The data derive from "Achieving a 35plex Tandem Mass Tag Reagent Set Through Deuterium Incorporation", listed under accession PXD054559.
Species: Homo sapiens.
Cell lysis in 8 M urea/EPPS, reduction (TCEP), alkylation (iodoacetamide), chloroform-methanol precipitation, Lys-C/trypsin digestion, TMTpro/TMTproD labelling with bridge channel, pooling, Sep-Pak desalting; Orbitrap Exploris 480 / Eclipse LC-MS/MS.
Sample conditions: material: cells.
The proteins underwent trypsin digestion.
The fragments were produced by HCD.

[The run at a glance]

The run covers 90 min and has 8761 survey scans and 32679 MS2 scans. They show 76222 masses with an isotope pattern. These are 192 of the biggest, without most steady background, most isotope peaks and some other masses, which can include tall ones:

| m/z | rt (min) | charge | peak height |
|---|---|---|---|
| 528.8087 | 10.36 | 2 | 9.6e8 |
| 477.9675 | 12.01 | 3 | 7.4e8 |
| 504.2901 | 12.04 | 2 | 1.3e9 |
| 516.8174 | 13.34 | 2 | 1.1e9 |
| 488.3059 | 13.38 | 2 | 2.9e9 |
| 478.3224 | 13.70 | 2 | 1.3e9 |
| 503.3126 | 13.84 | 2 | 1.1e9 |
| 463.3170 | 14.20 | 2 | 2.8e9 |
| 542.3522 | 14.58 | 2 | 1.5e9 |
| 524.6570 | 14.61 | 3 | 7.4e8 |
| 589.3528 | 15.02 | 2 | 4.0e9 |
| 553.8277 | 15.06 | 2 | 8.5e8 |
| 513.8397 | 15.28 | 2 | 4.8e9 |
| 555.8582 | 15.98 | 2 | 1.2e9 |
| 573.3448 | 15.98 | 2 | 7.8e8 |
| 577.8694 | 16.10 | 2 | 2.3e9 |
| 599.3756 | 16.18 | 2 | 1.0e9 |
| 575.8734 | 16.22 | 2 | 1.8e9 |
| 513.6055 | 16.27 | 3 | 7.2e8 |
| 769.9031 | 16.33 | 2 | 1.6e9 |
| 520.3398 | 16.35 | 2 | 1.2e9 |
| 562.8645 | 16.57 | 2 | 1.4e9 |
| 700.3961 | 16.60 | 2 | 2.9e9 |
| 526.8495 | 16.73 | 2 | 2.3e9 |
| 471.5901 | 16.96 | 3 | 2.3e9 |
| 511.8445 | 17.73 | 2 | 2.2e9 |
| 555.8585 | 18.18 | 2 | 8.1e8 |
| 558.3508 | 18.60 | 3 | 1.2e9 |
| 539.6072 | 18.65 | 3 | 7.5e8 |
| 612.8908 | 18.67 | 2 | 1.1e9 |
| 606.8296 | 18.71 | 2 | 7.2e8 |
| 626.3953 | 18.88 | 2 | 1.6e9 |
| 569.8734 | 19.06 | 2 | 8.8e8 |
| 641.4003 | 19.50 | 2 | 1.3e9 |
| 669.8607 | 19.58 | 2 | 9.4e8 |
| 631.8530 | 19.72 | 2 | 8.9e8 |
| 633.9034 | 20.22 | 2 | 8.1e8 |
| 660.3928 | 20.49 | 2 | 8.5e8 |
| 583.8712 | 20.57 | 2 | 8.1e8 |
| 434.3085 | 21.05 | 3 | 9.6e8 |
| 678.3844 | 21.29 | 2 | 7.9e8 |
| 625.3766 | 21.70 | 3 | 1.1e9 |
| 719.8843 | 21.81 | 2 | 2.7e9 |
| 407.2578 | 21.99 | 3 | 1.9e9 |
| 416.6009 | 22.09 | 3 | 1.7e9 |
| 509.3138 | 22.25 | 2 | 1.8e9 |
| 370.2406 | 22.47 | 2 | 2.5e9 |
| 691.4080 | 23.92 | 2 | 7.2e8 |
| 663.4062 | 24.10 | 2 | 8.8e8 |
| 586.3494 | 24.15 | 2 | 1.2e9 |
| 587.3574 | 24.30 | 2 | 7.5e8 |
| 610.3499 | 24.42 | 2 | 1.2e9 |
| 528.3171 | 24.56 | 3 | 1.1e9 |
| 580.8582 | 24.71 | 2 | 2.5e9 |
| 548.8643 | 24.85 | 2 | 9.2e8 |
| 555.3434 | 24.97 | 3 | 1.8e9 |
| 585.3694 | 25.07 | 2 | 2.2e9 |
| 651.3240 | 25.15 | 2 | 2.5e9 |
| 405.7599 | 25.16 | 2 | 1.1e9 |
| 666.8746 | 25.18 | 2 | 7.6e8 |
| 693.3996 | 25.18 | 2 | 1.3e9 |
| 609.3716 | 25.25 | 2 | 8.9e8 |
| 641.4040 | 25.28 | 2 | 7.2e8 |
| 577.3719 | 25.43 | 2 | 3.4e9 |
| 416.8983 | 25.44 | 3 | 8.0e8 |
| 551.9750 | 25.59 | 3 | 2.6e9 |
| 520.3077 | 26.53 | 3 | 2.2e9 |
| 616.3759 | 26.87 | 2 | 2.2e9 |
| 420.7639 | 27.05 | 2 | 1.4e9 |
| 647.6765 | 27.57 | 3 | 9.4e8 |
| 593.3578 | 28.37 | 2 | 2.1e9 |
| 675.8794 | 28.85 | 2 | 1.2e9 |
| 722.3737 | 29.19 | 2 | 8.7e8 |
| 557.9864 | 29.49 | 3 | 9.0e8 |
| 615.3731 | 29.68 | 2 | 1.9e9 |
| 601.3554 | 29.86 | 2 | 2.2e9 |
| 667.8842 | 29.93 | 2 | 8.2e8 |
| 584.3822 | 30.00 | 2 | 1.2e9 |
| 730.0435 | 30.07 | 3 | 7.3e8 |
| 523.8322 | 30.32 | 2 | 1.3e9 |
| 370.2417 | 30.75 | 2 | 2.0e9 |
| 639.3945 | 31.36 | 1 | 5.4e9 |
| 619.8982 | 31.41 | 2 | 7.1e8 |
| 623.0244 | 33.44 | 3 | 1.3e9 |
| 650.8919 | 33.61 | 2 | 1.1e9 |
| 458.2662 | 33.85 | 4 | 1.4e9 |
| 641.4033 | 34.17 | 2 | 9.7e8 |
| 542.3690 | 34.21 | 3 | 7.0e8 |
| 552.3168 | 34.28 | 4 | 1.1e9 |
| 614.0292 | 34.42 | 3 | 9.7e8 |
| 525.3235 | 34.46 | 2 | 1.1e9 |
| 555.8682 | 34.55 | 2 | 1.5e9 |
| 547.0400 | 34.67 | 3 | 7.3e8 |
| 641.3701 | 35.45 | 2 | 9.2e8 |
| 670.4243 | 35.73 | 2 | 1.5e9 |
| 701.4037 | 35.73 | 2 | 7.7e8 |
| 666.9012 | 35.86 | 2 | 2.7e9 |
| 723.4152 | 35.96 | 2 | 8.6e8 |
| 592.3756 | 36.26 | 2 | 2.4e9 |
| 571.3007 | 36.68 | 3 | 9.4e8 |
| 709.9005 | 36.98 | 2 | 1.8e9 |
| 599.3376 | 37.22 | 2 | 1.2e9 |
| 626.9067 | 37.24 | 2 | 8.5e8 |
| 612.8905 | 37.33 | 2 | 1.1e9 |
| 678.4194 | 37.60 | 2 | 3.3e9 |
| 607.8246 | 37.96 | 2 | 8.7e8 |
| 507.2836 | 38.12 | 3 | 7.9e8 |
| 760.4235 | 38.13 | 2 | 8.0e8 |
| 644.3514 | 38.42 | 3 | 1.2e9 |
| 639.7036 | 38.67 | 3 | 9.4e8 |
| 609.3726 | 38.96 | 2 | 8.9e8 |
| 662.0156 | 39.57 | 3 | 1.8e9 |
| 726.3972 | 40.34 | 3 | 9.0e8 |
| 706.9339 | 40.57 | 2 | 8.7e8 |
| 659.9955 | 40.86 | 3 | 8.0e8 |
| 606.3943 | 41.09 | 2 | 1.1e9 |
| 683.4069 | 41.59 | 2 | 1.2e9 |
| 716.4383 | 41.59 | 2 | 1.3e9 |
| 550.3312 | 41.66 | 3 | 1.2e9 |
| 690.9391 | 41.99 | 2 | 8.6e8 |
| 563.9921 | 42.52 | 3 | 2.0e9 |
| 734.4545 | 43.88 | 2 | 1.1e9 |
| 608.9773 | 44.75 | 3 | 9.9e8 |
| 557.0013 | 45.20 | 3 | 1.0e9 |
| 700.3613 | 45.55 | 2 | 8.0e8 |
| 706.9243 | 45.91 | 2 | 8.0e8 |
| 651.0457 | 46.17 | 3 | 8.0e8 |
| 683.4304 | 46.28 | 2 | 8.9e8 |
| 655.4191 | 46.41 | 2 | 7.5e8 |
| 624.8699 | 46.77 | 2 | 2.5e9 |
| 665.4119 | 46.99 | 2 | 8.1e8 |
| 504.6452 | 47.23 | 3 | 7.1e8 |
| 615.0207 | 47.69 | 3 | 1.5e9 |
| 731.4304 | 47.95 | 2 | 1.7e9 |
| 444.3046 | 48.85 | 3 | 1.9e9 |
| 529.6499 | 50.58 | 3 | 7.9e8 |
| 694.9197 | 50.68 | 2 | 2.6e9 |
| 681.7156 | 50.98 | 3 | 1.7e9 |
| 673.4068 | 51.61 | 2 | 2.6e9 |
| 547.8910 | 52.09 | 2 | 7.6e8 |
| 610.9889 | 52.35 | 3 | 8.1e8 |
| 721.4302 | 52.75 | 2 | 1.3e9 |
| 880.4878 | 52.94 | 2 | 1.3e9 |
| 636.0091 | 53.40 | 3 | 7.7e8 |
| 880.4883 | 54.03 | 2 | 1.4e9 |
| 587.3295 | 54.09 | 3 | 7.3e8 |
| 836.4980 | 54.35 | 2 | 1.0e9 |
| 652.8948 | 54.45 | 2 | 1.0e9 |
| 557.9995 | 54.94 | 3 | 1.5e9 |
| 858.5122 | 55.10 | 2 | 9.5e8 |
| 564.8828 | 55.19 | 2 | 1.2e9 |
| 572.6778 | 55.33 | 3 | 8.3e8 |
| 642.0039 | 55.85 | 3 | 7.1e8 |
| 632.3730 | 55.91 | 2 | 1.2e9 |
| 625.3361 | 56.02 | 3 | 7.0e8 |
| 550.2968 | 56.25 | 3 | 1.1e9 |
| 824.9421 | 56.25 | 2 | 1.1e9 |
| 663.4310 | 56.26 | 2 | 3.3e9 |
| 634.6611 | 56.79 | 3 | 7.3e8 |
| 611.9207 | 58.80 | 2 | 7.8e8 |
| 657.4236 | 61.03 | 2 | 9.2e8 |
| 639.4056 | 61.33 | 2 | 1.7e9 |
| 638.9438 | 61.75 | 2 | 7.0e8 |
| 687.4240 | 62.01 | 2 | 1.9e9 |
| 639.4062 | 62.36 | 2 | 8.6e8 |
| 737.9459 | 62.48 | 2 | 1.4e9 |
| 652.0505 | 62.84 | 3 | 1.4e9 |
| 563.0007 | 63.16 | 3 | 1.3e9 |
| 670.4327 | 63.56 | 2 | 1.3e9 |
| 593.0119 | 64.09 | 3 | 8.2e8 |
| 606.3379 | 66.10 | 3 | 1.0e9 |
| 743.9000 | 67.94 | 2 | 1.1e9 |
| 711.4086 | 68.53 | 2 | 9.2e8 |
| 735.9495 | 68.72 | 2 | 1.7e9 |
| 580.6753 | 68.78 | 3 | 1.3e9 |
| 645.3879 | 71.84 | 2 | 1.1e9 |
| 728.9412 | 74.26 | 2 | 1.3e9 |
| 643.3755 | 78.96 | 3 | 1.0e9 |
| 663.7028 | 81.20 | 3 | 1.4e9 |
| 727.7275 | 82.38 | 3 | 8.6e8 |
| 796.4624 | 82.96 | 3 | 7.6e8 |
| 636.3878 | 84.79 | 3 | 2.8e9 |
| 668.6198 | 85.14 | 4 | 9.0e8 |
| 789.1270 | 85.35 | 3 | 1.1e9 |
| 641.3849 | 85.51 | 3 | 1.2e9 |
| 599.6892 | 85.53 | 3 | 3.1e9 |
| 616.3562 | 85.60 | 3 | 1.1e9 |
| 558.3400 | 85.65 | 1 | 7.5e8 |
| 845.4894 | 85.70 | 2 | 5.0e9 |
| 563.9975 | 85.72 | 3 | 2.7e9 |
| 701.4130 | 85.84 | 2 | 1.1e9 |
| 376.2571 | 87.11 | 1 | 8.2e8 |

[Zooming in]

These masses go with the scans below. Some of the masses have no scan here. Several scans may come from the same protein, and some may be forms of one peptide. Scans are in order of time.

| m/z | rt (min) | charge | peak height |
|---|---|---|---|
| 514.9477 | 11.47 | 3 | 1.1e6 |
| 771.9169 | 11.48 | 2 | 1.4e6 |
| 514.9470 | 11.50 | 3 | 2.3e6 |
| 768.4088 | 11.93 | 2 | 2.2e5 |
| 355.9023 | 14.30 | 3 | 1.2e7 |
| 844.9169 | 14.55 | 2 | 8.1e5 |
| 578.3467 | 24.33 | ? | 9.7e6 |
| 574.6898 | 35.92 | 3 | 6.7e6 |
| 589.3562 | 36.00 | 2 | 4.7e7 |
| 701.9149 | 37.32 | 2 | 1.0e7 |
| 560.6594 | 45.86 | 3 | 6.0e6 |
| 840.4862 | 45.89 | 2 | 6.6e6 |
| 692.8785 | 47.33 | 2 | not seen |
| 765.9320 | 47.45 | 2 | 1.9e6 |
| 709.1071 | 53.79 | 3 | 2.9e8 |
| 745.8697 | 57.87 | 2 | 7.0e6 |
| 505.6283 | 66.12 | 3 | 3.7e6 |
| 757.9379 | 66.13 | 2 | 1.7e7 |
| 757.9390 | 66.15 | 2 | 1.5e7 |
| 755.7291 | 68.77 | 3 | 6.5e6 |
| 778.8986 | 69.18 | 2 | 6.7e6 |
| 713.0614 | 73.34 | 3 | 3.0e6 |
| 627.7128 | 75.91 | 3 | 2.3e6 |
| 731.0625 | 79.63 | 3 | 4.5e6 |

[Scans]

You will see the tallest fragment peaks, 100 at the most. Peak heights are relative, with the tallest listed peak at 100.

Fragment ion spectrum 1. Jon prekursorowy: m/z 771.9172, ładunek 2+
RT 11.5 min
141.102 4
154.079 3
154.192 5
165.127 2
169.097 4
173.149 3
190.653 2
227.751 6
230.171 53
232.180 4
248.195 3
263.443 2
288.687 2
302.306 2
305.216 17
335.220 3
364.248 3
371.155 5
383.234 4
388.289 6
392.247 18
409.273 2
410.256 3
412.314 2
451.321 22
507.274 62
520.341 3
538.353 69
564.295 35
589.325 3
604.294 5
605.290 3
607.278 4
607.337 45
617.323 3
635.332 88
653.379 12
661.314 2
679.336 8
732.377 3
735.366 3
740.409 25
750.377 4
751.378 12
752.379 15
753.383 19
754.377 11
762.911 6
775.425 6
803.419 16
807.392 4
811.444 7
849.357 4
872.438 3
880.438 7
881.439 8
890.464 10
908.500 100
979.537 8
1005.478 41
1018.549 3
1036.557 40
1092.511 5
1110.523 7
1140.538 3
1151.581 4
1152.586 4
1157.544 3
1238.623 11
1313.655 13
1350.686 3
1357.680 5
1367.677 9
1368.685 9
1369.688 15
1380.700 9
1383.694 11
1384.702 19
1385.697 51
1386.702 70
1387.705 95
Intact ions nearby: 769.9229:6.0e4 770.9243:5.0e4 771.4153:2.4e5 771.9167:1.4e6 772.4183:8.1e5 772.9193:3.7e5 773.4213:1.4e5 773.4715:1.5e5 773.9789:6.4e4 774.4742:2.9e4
Peak assignments:
451.321 y1 +K[TMTpro]
538.353 y2 +S
653.379 y3 +D
740.409 y4 +S
811.444 y5 +A
908.500 y6 +P
979.537 y7 +A
1036.557 y8 +G
1151.581 y9 +D
392.247 b1 +[TMTpro]-S
507.274 b2 +D
564.295 b3 +G
635.332 b4 +A
732.377 b5 +P
803.419 b6 +A
890.464 b7 +S
1005.478 b8 +D
1092.511 b9 +S
520.341 y2-H2O
1018.549 y8-H2O
617.323 b4-H2O
872.438 b7-H2O
364.248 a1
607.337 a4
775.425 a6
762.911 parent-H2O^2+
141.102 int(AP-CO)
169.097 int(AP)
371.155 int(PASD)
305.216 intact tag
1152.586 y9 iso1
Candidates, best first:
1. [TMTpro]-SDGAPASDSK[TMTpro] - almost certain
From: Brain acid soluble protein 1 (BASP1, P80723)

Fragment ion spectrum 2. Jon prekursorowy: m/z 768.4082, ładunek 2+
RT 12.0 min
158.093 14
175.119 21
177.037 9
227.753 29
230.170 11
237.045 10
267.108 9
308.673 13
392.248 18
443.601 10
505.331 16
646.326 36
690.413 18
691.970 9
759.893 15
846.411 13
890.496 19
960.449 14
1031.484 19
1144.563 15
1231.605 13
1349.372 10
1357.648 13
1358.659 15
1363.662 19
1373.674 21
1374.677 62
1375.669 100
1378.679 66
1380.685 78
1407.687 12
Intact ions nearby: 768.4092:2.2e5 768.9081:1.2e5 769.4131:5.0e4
Peak assignments:
175.119 y1 +R
646.326 y5
846.411 y7 +AE
960.449 y8 +N
1031.484 y9 +A
1144.563 y10 +L
392.248 b1 +[TMTpro]-S
505.331 b2 +L
690.413 b4 +AN
890.496 b6 +AE
158.093 y1-NH3
759.893 parent-NH3^2+
Candidates, best first:
1. [TMTpro]-SLANAESQQQR - almost certain
From: GPN-loop GTPase 1 (GPN1, Q9HCN4)

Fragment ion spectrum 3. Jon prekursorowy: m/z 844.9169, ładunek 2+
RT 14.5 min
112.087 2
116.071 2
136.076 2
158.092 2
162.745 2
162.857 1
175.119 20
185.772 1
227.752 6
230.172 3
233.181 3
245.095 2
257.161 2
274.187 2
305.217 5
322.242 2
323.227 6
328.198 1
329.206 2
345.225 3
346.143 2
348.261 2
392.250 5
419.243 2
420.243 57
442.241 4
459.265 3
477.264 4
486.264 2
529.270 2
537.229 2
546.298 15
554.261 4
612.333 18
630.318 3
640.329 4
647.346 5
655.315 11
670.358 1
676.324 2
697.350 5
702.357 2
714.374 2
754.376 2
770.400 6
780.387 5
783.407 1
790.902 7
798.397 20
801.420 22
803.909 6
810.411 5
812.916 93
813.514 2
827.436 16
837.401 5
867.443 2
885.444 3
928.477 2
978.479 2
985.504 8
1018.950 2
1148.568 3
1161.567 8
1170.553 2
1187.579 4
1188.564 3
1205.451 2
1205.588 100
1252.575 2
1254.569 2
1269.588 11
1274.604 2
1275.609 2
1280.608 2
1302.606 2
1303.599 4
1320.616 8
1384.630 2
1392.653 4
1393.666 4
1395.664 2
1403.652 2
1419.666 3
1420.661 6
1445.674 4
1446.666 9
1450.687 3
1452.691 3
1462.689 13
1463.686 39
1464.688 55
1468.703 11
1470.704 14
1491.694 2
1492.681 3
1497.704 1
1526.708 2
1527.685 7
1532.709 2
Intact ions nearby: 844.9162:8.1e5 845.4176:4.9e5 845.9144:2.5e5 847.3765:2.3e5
Peak assignments:
175.119 y1 +R
274.187 y2 +V
345.225 y3 +A
459.265 y4 +N
546.298 y5 +S
647.346 y6 +T
1269.588 y12
420.243 b1 +[TMTpro]-N[Deamidated]
477.264 b2 +G
640.329 b3 +Y
697.350 b4 +G
798.397 b5 +T
158.092 y1-NH3
257.161 y2-NH3
328.198 y3-NH3
442.241 y4-NH3
529.270 y5-NH3
630.318 y6-NH3
827.436 y8-CH4SO
985.504 y10-CH4SO
1148.568 y11-CH4SO
1205.588 y12-CH4SO
1252.575 y12-NH3
780.387 b5-H2O
978.479 b7-CH4SO
1280.608 b10-CH4SO
1497.704 b12-NH3
392.250 a1
612.333 a3
770.400 a5
812.916 parent-CH4SO^2+
346.143 int(TPM[Oxidation])
112.087 immonium R-NH3
136.076 immonium Y
305.217 intact tag
Candidates, best first:
1. [TMTpro]-N[Deamidated]GYGTPM[Oxidation]TSNAVR - almost certain
From: Junctional adhesion molecule A (F11R, Q9Y624)

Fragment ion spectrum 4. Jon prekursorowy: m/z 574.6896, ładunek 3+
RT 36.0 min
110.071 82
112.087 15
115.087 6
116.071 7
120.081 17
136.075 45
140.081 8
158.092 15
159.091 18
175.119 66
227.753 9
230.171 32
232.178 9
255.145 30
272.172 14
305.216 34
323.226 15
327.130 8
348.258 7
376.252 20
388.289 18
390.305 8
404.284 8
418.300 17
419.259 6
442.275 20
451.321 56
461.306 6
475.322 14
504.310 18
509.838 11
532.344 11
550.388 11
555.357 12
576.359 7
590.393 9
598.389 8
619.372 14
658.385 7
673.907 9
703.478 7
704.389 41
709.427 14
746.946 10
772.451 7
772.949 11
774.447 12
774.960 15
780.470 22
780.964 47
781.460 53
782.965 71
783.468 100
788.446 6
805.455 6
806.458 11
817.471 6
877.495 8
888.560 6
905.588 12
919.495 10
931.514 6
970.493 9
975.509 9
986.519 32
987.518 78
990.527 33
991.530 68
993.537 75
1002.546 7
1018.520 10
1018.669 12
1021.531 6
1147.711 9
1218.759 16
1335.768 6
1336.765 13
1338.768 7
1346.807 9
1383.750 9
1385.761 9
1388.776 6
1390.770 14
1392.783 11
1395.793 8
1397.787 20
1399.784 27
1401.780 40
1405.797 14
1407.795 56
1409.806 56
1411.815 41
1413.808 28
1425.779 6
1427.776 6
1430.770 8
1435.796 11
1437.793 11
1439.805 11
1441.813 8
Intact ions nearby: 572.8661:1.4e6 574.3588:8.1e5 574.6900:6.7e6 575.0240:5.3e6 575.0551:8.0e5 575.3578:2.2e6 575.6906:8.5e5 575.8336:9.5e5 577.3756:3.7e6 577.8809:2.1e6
Peak assignments:
175.119 y1 +R
905.588 y5
1018.669 y6 +L
509.838 y6^2+
1147.711 y7 +E
1218.759 y8 +A
1346.807 y9 +Q
673.907 y9^2+
376.252 b1 +[TMTpro]-A
504.310 b2 +Q
704.389 b4 +AE
817.471 b5 +L
931.514 b6 +N
1002.546 b7 +A
158.092 y1-NH3
590.393 y2-NH3
703.478 y3-NH3
888.560 y5-NH3
348.258 a1
112.087 immonium R-NH3
305.216 intact tag
Candidates, best first:
1. [TMTpro]-AQAELNALK[TMTpro]R - highly likely
From: Tumor susceptibility gene 101 protein (TSG101, Q99816)

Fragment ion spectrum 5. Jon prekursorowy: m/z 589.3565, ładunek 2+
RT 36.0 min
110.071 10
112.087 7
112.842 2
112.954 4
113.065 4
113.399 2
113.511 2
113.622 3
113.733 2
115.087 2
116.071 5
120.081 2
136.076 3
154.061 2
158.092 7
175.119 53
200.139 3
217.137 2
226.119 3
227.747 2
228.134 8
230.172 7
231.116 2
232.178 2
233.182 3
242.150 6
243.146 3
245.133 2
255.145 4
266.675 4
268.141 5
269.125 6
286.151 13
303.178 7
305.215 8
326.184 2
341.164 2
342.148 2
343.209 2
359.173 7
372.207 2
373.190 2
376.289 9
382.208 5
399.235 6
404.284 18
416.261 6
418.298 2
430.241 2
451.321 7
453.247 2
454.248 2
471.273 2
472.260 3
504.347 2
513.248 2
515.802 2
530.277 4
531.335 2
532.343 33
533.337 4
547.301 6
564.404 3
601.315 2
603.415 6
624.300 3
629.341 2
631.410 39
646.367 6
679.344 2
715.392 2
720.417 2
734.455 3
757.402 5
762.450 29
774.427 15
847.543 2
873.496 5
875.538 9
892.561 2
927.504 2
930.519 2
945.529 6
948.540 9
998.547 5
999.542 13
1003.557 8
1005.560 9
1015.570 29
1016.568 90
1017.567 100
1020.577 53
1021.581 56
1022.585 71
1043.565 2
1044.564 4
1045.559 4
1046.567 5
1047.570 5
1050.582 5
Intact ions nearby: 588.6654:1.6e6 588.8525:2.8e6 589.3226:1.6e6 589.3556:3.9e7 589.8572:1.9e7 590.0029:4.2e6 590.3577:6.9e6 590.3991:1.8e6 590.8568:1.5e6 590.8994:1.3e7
Peak assignments:
175.119 y1 +R
303.178 y2 +Q
416.261 y3 +L
547.301 y4 +M
646.367 y5 +V
774.427 y6 +Q
404.284 b1 +[TMTpro]-V
532.343 b2 +Q
631.410 b3 +V
762.450 b4 +M
875.538 b5 +L
158.092 y1-NH3
286.151 y2-NH3
399.235 y3-NH3
530.277 y4-NH3
629.341 y5-NH3
757.402 y6-NH3
376.289 a1
504.347 a2
603.415 a3
734.455 a4
847.543 a5
359.173 int(QVM)
373.190 int(MLQ)
472.260 int(QVML)
112.087 immonium R-NH3
305.215 intact tag
Candidates, best first:
1. [TMTpro]-VQVMLQR - almost certain
From: Capping protein, Arp2/3 and myosin-I linker protein 2 (CARMIL2, Q6F5E8)

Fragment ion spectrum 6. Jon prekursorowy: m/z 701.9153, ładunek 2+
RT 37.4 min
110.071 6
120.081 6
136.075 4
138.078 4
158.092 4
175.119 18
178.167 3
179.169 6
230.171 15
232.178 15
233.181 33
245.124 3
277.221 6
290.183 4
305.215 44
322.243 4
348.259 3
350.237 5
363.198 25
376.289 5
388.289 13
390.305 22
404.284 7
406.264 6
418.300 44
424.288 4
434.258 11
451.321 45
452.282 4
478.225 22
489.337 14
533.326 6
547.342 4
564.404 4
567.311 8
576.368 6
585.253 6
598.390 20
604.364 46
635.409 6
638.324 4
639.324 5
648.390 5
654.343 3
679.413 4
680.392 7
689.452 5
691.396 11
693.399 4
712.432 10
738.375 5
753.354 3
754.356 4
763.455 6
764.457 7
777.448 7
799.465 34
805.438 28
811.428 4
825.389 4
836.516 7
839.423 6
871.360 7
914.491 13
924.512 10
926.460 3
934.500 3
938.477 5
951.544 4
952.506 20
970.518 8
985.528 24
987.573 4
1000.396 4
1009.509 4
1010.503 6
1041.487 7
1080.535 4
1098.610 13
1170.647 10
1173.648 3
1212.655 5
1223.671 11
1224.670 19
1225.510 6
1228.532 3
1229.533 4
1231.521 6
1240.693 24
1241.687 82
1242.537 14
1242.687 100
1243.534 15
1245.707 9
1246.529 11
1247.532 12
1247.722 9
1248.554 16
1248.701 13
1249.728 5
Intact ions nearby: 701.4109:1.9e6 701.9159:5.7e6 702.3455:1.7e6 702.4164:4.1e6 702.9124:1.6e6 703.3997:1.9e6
Peak assignments:
451.321 y1 +K[TMTpro]
598.390 y2 +F
712.432 y3 +N
799.465 y4 +S
914.491 y5 +D
985.528 y6 +A
418.300 b1 +[TMTpro]-L
489.337 b2 +A
604.364 b3 +D
691.396 b4 +S
805.438 b5 +N
952.506 b6 +F
934.500 b6-H2O
390.305 a1
576.368 a3
777.448 a5
924.512 a6
693.399 parent-NH3^2+
120.081 immonium F
305.215 intact tag
Candidates, best first:
1. [TMTpro]-LADSNFK[TMTpro] - almost certain
From: Prominin-1 (PROM1, O43490)

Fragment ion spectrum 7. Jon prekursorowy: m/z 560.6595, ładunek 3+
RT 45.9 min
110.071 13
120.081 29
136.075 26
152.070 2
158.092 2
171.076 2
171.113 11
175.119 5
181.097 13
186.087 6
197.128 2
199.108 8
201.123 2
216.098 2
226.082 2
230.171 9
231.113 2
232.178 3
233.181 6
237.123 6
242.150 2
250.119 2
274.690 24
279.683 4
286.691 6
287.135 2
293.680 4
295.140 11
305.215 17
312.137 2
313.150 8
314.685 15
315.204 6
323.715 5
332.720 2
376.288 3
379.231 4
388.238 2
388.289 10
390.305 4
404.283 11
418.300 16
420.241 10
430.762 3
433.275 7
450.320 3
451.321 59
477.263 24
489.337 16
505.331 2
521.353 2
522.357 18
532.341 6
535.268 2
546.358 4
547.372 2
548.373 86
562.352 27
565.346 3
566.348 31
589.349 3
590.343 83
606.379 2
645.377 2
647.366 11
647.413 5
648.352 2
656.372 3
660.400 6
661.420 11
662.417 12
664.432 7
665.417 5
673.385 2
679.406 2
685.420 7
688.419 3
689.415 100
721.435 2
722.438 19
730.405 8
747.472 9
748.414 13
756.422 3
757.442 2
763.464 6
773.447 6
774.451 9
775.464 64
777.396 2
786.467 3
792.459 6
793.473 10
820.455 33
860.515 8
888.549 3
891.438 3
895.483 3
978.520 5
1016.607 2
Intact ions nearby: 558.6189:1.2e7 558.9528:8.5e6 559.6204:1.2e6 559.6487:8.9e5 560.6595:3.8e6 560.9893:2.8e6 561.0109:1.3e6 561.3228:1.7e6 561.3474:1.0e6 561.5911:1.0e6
Peak assignments:
451.321 y1 +K[TMTpro]
548.373 y2 +P
274.690 y2^2+
662.417 y3 +N
763.464 y4 +T
860.515 y5 +P
430.762 y5^2+
420.241 b1 +[TMTpro]-D
477.263 b2 +G
590.343 b3 +I
689.415 b4 +V
820.455 b5 +M
562.352 a3
661.420 a4
792.459 a5
171.113 int(GI)
181.097 int(PT-H2O)
199.108 int(PT)
216.098 int(TN)
295.140 int(PTN-H2O)
313.150 int(PTN)
305.215 intact tag
Candidates, best first:
1. [TMTpro]-DGIVMPTNPK[TMTpro] - almost certain
From: Junctional adhesion molecule A (F11R, Q9Y624)

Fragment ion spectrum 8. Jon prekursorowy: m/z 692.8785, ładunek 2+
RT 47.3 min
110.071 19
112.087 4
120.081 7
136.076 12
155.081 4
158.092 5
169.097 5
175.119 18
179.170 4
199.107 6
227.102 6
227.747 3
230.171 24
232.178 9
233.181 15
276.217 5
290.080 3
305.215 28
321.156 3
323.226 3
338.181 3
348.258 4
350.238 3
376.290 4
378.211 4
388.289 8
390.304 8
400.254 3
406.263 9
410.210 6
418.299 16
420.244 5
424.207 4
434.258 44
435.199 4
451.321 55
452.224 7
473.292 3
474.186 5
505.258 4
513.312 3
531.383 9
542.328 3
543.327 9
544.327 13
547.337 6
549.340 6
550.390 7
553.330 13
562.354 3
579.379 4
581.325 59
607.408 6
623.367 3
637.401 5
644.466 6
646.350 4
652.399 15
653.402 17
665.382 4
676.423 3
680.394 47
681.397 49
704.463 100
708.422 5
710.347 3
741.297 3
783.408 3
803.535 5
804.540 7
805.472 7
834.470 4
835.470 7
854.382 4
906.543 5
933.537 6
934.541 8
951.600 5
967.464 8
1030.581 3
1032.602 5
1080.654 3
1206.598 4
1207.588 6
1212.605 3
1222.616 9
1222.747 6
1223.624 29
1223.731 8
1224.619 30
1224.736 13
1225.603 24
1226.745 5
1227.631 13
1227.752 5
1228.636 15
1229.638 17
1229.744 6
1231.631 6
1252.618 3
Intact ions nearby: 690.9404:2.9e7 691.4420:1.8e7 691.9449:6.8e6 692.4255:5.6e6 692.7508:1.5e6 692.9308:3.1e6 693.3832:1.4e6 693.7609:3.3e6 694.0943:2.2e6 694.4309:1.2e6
Peak assignments:
175.119 y1 +R
338.181 y2 +Y
452.224 y3 +N
741.297 y5 +C[Carbamidomethyl]E
854.382 y6 +L
967.464 y7 +L
418.299 b1 +[TMTpro]-I
531.383 b2 +L
644.466 b3 +L
933.537 b5 +C[Carbamidomethyl]E
158.092 y1-NH3
321.156 y2-NH3
435.199 y3-NH3
390.304 a1
112.087 immonium R-NH3
136.076 immonium Y
305.215 intact tag
Candidates, best first:
1. [TMTpro]-ILLC[Carbamidomethyl]ENYR - highly likely
From: Probable helicase with zinc finger domain (HELZ, P42694)

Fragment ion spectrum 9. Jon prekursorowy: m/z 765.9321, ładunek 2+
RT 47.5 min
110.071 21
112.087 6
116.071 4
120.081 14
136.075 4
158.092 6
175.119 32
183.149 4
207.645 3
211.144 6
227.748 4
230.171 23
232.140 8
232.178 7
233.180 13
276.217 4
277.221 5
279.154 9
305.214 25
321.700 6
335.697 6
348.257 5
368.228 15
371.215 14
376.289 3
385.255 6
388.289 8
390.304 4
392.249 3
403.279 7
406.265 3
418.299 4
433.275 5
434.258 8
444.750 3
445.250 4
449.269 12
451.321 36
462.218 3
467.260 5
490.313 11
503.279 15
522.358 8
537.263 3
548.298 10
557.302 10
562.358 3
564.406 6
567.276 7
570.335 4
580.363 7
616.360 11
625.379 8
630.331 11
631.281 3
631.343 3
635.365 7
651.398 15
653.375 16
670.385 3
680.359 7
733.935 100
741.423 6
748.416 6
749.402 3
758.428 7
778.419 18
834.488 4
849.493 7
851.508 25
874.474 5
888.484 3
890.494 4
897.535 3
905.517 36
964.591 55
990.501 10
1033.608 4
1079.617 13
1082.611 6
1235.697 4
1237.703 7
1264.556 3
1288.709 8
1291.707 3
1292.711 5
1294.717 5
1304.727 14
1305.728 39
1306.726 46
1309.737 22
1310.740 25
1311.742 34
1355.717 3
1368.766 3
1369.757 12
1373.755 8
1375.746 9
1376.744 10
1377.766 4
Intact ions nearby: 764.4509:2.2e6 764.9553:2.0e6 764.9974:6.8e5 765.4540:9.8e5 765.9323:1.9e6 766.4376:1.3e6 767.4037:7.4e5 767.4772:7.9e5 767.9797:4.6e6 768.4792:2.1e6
Peak assignments:
175.119 y1 +R
385.255 y3 +PL
570.335 y5 +GQ
851.508 y8 +PLA
964.591 y9 +L
1079.617 y10 +D
567.276 b2 +[TMTpro]-M[Oxidation]D
680.359 b3 +L
890.494 b5 +PL
158.092 y1-NH3
368.228 y3-NH3
834.488 y8-NH3
503.279 b2-CH4SO
616.360 b3-CH4SO
897.535 b6-CH4SO
1082.611 b8-CH4SO
733.935 parent-CH4SO^2+
112.087 immonium R-NH3
305.214 intact tag
Candidates, best first:
1. [TMTpro]-M[Oxidation]DLPLAGQPLR - almost certain
From: Capping protein, Arp2/3 and myosin-I linker protein 2 (CARMIL2, Q6F5E8)

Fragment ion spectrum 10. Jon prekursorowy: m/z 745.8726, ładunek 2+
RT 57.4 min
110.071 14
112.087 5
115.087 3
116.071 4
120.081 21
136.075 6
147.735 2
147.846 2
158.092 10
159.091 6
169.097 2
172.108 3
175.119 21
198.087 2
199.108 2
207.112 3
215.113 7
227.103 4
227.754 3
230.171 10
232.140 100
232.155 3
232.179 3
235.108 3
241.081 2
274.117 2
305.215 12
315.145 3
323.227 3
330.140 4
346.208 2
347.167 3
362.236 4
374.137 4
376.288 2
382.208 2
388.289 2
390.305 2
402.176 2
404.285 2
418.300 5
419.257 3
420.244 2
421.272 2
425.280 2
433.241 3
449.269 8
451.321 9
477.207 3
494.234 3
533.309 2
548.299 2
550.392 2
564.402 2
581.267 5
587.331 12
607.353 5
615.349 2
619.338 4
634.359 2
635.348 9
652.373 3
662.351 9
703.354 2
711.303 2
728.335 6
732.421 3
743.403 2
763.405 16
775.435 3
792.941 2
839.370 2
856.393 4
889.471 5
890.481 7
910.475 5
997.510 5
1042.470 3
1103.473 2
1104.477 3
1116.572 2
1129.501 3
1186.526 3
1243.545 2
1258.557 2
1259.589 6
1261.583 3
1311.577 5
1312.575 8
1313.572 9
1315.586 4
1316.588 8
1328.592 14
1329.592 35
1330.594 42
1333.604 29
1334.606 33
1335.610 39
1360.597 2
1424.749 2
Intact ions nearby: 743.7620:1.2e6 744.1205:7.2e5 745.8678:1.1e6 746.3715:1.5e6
Peak assignments:
175.119 y1 +R
232.140 y2 +G
347.167 y3 +D
494.234 y4 +F
581.267 y5 +S
728.335 y6 +F
856.393 y7 +Q
1042.470 y8 +W
1129.501 y9 +S
362.236 b1 +[TMTpro]-G
449.269 b2 +S
635.348 b3 +W
763.405 b4 +Q
910.475 b5 +F
997.510 b6 +S
1259.589 b8 +FD
158.092 y1-NH3
215.113 y2-NH3
330.140 y3-NH3
477.207 y4-NH3
711.303 y6-NH3
839.370 y7-NH3
421.272 a2
607.353 a3
402.176 int(SWQ)
112.087 immonium R-NH3
120.081 immonium F
159.091 immonium W
305.215 intact tag
Candidates, best first:
1. [TMTpro]-GSWQFSFDGR - almost certain
From: UL16-binding protein 3 (ULBP3, Q9BZM4)

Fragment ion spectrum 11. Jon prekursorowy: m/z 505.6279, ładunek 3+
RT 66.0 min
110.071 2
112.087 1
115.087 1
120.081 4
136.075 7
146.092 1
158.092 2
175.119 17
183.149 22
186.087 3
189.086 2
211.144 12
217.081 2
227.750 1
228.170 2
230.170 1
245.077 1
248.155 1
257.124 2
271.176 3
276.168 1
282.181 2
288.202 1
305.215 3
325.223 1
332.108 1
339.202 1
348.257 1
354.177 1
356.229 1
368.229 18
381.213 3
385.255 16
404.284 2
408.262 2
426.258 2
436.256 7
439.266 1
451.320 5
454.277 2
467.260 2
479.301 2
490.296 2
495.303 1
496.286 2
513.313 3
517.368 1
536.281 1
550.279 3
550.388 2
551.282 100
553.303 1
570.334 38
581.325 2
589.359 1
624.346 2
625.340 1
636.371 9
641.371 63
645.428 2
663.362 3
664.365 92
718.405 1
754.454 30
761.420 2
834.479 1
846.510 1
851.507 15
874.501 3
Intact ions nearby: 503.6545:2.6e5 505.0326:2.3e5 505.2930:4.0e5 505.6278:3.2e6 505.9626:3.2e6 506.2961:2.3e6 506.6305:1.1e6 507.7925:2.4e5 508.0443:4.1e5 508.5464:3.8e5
Against scan 9, this peptide measures about 15.99 Da lighter. Recurring here: scan 9's y1, y3, y5 and y8. Shifted by that mass: scan 9's b2 to 551.282, b3 to 664.365, b5 to 874.501.
Peak assignments:
175.119 y1 +R
288.202 y2 +L
385.255 y3 +P
513.313 y4 +Q
570.334 y5 +G
641.371 y6 +A
754.454 y7 +L
851.507 y8 +P
426.258 y8^2+
436.256 b1 +[TMTpro]-M
551.282 b2 +D
664.365 b3 +L
761.420 b4 +P
874.501 b5 +L
158.092 y1-NH3
271.176 y2-NH3
368.229 y3-NH3
495.303 y4-H2O
496.286 y4-NH3
553.303 y5-NH3
624.346 y6-NH3
834.479 y8-NH3
408.262 a1
636.371 a3
846.510 a5
183.149 int(LP-CO)
186.087 int(GQ)
211.144 int(LP)
257.124 int(AGQ)
282.181 int(PLA)
339.202 int(QPL)
354.177 int(AGQP)
467.260 int(PLAGQ)
112.087 immonium R-NH3
305.215 intact tag
Candidates, best first:
1. [TMTpro]-MDLPLAGQPLR - almost certain
From: Capping protein, Arp2/3 and myosin-I linker protein 2 (CARMIL2, Q6F5E8)

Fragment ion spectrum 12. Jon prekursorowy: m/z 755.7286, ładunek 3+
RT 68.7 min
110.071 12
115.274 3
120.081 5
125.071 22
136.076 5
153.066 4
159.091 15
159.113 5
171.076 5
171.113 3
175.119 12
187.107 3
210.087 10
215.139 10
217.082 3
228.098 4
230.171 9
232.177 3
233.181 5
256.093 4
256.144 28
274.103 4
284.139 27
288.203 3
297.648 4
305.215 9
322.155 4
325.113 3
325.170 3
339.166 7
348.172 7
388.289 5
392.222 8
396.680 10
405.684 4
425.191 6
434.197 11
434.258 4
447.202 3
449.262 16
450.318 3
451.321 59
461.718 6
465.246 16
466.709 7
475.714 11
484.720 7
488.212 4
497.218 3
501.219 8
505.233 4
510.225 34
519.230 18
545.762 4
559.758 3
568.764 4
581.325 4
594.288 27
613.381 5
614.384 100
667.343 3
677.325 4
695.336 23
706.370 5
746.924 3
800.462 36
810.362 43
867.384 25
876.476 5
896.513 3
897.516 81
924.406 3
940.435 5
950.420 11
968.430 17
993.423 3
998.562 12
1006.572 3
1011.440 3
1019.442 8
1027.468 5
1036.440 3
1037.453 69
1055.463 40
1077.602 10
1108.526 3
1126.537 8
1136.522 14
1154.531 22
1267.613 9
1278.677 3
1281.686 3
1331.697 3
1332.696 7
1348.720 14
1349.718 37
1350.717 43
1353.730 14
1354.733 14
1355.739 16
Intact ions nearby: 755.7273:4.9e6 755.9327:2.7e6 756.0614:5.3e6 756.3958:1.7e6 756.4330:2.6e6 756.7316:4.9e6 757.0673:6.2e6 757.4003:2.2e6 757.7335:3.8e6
Peak assignments:
451.321 y1 +K[TMTpro]
614.384 y2 +Y
800.462 y3 +W
897.516 y4 +P
449.262 y4^2+
998.562 y5 +T
465.246 b1 +[TMTpro]-C[Carbamidomethyl]
594.288 b2 +E
695.336 b3 +T
810.362 b4 +D
867.384 b5 +G
968.430 b6 +T
1055.463 b7 +S
1154.531 b8 +V
1267.613 b9 +L
392.222 y3-NH3^2+
677.325 b3-H2O
950.420 b6-H2O
1037.453 b7-H2O
1136.522 b8-H2O
667.343 a3
940.435 a6
1027.468 a7
1126.537 a8
159.113 int(SV-CO)
187.107 int(SV)
215.139 int(LT)
217.082 int(TD)
256.093 int(TDG-H2O)
256.144 int(PW-CO)
274.103 int(TDG)
284.139 int(PW)
447.202 int(PWY)
136.076 immonium Y
159.091 immonium W
305.215 intact tag
Candidates, best first:
1. [TMTpro]-C[Carbamidomethyl]ETDGTSVLTPWYK[TMTpro] - almost certain
From: Nuclear cap-binding protein subunit 1 (NCBP1, Q09161)

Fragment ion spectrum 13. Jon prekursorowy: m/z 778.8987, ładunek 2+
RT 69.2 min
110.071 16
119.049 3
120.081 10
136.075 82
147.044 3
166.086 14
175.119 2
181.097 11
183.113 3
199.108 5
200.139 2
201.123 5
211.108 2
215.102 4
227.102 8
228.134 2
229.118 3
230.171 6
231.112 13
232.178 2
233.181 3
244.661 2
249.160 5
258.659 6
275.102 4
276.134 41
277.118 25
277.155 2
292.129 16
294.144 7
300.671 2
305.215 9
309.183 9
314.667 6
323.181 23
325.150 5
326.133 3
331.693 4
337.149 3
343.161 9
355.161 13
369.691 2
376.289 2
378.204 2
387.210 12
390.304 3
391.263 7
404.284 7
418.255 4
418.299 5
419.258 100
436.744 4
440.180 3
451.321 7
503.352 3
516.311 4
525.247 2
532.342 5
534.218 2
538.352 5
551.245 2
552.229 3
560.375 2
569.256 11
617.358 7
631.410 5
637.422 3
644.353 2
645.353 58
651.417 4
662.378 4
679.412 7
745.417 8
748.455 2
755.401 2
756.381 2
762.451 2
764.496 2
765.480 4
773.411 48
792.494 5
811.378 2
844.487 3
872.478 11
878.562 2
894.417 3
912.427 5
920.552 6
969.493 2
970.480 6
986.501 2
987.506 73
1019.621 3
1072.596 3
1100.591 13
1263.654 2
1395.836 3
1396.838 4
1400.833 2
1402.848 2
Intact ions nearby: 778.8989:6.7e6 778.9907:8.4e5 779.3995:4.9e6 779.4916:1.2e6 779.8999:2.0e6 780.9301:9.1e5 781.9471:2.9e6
Peak assignments:
166.086 y1 +F
294.144 y2 +Q
419.258 b1 +[TMTpro]-N
516.311 b2 +P
645.353 b3 +E
773.411 b4 +Q
872.478 b5 +V
987.506 b6 +D
1100.591 b7 +L
1263.654 b8 +Y
276.134 y2-H2O
277.118 y2-NH3
440.180 y3-NH3
755.401 b4-H2O
756.381 b4-NH3
969.493 b6-H2O
970.480 b6-NH3
391.263 a1
617.358 a3
745.417 a4
844.487 a5
1072.596 a7
199.108 int(PE-CO)
200.139 int(QV-CO)
201.123 int(DL-CO)
215.102 int(VD)
227.102 int(PE)
228.134 int(QV)
229.118 int(DL)
249.160 int(LY-CO)
277.155 int(LY)
292.129 int(YQ)
337.149 int(PEQ-H2O)
343.161 int(QVD)
355.161 int(PEQ)
569.256 int(PEQVD)
120.081 immonium F
136.075 immonium Y
305.215 intact tag
Candidates, best first:
1. [TMTpro]-NPEQVDLYQF - almost certain
From: Methionine--tRNA ligase, cytoplasmic (MARS1, P56192)

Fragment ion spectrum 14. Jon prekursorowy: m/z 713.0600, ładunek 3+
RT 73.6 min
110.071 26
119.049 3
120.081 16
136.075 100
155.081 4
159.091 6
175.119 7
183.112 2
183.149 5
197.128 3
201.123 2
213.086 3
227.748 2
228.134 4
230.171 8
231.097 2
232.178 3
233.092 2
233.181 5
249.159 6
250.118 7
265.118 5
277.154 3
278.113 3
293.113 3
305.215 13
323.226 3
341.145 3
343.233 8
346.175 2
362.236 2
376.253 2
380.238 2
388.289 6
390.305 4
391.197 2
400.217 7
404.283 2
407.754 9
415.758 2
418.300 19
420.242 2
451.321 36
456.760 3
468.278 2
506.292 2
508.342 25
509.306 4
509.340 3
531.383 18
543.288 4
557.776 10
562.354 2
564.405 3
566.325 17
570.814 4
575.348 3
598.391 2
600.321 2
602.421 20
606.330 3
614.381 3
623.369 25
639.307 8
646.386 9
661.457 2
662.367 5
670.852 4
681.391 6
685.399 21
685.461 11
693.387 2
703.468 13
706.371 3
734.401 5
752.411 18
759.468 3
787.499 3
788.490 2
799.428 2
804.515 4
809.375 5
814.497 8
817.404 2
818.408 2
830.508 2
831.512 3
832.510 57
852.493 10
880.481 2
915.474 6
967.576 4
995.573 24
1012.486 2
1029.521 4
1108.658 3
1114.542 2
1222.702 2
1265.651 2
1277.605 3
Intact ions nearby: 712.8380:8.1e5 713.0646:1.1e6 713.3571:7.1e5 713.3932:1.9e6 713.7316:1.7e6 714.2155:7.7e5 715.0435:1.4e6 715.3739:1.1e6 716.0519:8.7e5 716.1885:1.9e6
Peak assignments:
451.321 y1 +K[TMTpro]
508.342 y2 +G
623.369 y3 +D
752.411 y4 +E
915.474 y5 +Y
1029.521 y6 +N
418.300 b1 +[TMTpro]-L
531.383 b2 +I
602.421 b3 +A
703.468 b4 +T
832.510 b5 +E
995.573 b6 +Y
1108.658 b7 +L
1222.702 b8 +N
734.401 y4-H2O
1012.486 y6-NH3
685.461 b4-H2O
814.497 b5-H2O
390.305 a1
804.515 a5
967.576 a6
213.086 int(TE-H2O)
228.134 int(LN)
231.097 int(TE)
249.159 int(YL-CO)
250.118 int(NY-CO)
265.118 int(EY-CO)
277.154 int(YL)
278.113 int(NY)
293.113 int(EY)
391.197 int(YLN)
136.075 immonium Y
305.215 intact tag
Candidates, best first:
1. [TMTpro]-LIATEYLNYEDGK[TMTpro] - almost certain
From: Methionine--tRNA ligase, cytoplasmic (MARS1, P56192)

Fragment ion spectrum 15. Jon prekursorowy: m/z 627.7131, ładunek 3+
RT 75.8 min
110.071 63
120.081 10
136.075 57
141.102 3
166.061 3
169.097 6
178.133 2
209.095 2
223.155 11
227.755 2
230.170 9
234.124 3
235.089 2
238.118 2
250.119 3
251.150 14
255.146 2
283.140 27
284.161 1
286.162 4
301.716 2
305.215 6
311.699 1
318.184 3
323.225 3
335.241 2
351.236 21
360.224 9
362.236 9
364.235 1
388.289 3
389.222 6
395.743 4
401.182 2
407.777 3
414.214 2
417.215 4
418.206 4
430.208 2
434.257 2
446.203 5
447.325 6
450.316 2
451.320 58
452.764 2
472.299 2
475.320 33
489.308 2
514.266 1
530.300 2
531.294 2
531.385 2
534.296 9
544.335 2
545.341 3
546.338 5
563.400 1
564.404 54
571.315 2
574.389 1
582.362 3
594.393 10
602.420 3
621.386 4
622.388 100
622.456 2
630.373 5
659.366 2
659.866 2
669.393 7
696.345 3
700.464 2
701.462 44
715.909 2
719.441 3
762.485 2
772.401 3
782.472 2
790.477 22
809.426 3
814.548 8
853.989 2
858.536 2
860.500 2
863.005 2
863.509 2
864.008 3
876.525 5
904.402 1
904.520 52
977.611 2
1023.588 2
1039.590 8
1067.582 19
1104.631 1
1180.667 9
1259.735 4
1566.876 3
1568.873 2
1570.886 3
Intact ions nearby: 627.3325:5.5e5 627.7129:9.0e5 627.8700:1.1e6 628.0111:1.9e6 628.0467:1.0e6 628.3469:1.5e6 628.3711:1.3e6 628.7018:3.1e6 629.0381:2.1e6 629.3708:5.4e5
Peak assignments:
451.320 y1 +K[TMTpro]
564.404 y2 +L
701.462 y3 +H
351.236 y3^2+
814.548 y4 +I
407.777 y4^2+
977.611 y5 +Y
489.308 y5^2+
1259.735 y8 +PAN
630.373 y8^2+
362.236 b1 +[TMTpro]-G
475.320 b2 +I
622.388 b3 +F
719.441 b4 +P
790.477 b5 +A
904.520 b6 +N
1067.582 b7 +Y
1180.667 b8 +I
659.366 b9^2+ +H
715.909 b10^2+ +L
447.325 a2
594.393 a3
762.485 a5
876.525 a6
1039.590 a7
141.102 int(PA-CO)
169.097 int(PA)
223.155 int(IH-CO)
251.150 int(IH)
283.140 int(PAN)
364.235 int(IHL)
414.214 int(YIH)
430.208 int(FPAN)
446.203 int(PANY)
696.345 int(PANYIH)
110.071 immonium H
120.081 immonium F
136.075 immonium Y
305.215 intact tag
659.866 b9^2+ iso1
Candidates, best first:
1. [TMTpro]-GIFPANYIHLK[TMTpro] - almost certain
From: Dedicator of cytokinesis protein 3 (DOCK3, Q8IZD9)

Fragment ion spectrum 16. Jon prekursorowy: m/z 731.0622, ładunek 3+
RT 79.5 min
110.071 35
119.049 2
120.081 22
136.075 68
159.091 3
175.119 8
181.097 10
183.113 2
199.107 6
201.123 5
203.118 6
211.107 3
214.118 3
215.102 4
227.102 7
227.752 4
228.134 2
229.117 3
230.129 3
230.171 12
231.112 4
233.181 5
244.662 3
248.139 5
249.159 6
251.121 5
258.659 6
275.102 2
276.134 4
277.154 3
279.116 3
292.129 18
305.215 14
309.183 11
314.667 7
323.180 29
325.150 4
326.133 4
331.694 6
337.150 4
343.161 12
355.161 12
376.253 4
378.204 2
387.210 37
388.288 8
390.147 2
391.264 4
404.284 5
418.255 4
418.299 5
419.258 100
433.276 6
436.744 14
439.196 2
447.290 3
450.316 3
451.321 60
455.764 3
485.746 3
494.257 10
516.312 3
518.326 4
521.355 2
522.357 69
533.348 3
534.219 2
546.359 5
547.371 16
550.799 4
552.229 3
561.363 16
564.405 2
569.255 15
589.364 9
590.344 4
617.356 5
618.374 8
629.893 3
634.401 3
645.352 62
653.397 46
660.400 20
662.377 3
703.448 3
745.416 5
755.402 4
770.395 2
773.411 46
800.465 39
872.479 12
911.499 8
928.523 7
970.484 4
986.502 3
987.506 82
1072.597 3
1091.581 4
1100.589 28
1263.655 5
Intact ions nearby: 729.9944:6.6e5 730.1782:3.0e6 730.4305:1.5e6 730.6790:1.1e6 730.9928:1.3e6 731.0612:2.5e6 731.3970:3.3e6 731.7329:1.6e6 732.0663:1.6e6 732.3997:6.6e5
Relative to scan 13, this peptide measures about 634.38 Da heavier. Recurring here: that scan's b1, b2, b3, b4, b5, b6, b7 and b8. Shifted by that mass: scan 13's y1 to 800.465 (y4 here), y2 to 928.523 (y5 here).
Peak assignments:
451.321 y1 +K[TMTpro]
522.357 y2 +A
653.397 y3 +M
800.465 y4 +F
928.523 y5 +Q
1091.581 y6 +Y
419.258 b1 +[TMTpro]-N
516.312 b2 +P
645.352 b3 +E
773.411 b4 +Q
872.479 b5 +V
987.506 b6 +D
1100.589 b7 +L
1263.655 b8 +Y
911.499 y5-NH3
755.402 b4-H2O
970.484 b6-NH3
391.264 a1
617.356 a3
745.416 a4
1072.597 a7
199.107 int(PE-CO)
201.123 int(DL-CO)
215.102 int(VD)
227.102 int(PE)
228.134 int(QV)
229.117 int(DL)
248.139 int(QF-CO)
249.159 int(LY-CO)
251.121 int(FM-CO)
276.134 int(QF)
277.154 int(LY)
279.116 int(FM)
292.129 int(YQ)
337.150 int(PEQ-H2O)
343.161 int(QVD)
355.161 int(PEQ)
439.196 int(YQF)
569.255 int(PEQVD)
120.081 immonium F
136.075 immonium Y
305.215 intact tag
Candidates, best first:
1. [TMTpro]-NPEQVDLYQFMAK[TMTpro] - almost certain
From: Methionine--tRNA ligase, cytoplasmic (MARS1, P56192)

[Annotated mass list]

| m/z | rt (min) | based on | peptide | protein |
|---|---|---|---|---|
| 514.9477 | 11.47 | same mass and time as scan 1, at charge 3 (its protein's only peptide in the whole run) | [TMTpro]-SDGAPASDSK[TMTpro] | BASP1 (rests on one peptide) |
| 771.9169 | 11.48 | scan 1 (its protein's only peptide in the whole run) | [TMTpro]-SDGAPASDSK[TMTpro] | BASP1 (rests on one peptide) |
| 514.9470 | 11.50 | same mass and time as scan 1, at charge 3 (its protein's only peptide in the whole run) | [TMTpro]-SDGAPASDSK[TMTpro] | BASP1 (rests on one peptide) |
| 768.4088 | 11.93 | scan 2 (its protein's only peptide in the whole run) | [TMTpro]-SLANAESQQQR | GPN1 (rests on one peptide) |
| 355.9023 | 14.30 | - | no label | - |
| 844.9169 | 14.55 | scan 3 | [TMTpro]-N[Deamidated]GYGTPM[Oxidation]TSNAVR | F11R |
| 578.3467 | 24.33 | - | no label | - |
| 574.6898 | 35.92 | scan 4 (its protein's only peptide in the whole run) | [TMTpro]-AQAELNALK[TMTpro]R | TSG101 (rests on one peptide) |
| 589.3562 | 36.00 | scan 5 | [TMTpro]-VQVMLQR | CARMIL2 |
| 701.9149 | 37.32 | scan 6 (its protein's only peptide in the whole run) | [TMTpro]-LADSNFK[TMTpro] | PROM1 (rests on one peptide) |
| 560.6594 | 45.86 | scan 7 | [TMTpro]-DGIVMPTNPK[TMTpro] | F11R |
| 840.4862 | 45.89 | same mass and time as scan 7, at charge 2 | [TMTpro]-DGIVMPTNPK[TMTpro] | F11R |
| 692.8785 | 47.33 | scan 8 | [TMTpro]-ILLC[Carbamidomethyl]ENYR | HELZ |
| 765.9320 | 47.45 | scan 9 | [TMTpro]-M[Oxidation]DLPLAGQPLR | CARMIL2 |
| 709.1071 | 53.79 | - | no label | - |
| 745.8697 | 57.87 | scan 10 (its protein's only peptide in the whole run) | [TMTpro]-GSWQFSFDGR | ULBP3 (rests on one peptide) |
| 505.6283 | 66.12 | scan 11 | [TMTpro]-MDLPLAGQPLR | CARMIL2 |
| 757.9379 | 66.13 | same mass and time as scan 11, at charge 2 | [TMTpro]-MDLPLAGQPLR | CARMIL2 |
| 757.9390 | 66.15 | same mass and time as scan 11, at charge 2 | [TMTpro]-MDLPLAGQPLR | CARMIL2 |
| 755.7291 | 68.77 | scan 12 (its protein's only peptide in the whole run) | [TMTpro]-C[Carbamidomethyl]ETDGTSVLTPWYK[TMTpro] | NCBP1 (rests on one peptide) |
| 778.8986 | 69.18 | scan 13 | [TMTpro]-NPEQVDLYQF | MARS1 |
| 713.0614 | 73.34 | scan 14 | [TMTpro]-LIATEYLNYEDGK[TMTpro] | MARS1 |
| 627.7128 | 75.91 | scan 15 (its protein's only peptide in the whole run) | [TMTpro]-GIFPANYIHLK[TMTpro] | DOCK3 (rests on one peptide) |
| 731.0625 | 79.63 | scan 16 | [TMTpro]-NPEQVDLYQFMAK[TMTpro] | MARS1 |

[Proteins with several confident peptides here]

- Scans 3 and 7: 2 peptides of Junctional adhesion molecule A (F11R, Q9Y624). These scans cover residues 169-178 and 216-228 of its 299 residues.
- Scans 5, 9 and 11: 2 peptides of Capping protein, Arp2/3 and myosin-I linker protein 2 (CARMIL2, Q6F5E8). These scans cover residues 1007-1017 and 1213-1219 of its 1435 residues.
- Scans 13, 14 and 16: 3 peptides of Methionine--tRNA ligase, cytoplasmic (MARS1, P56192). These scans cover residues 542-554 and 581-593 of its 900 residues.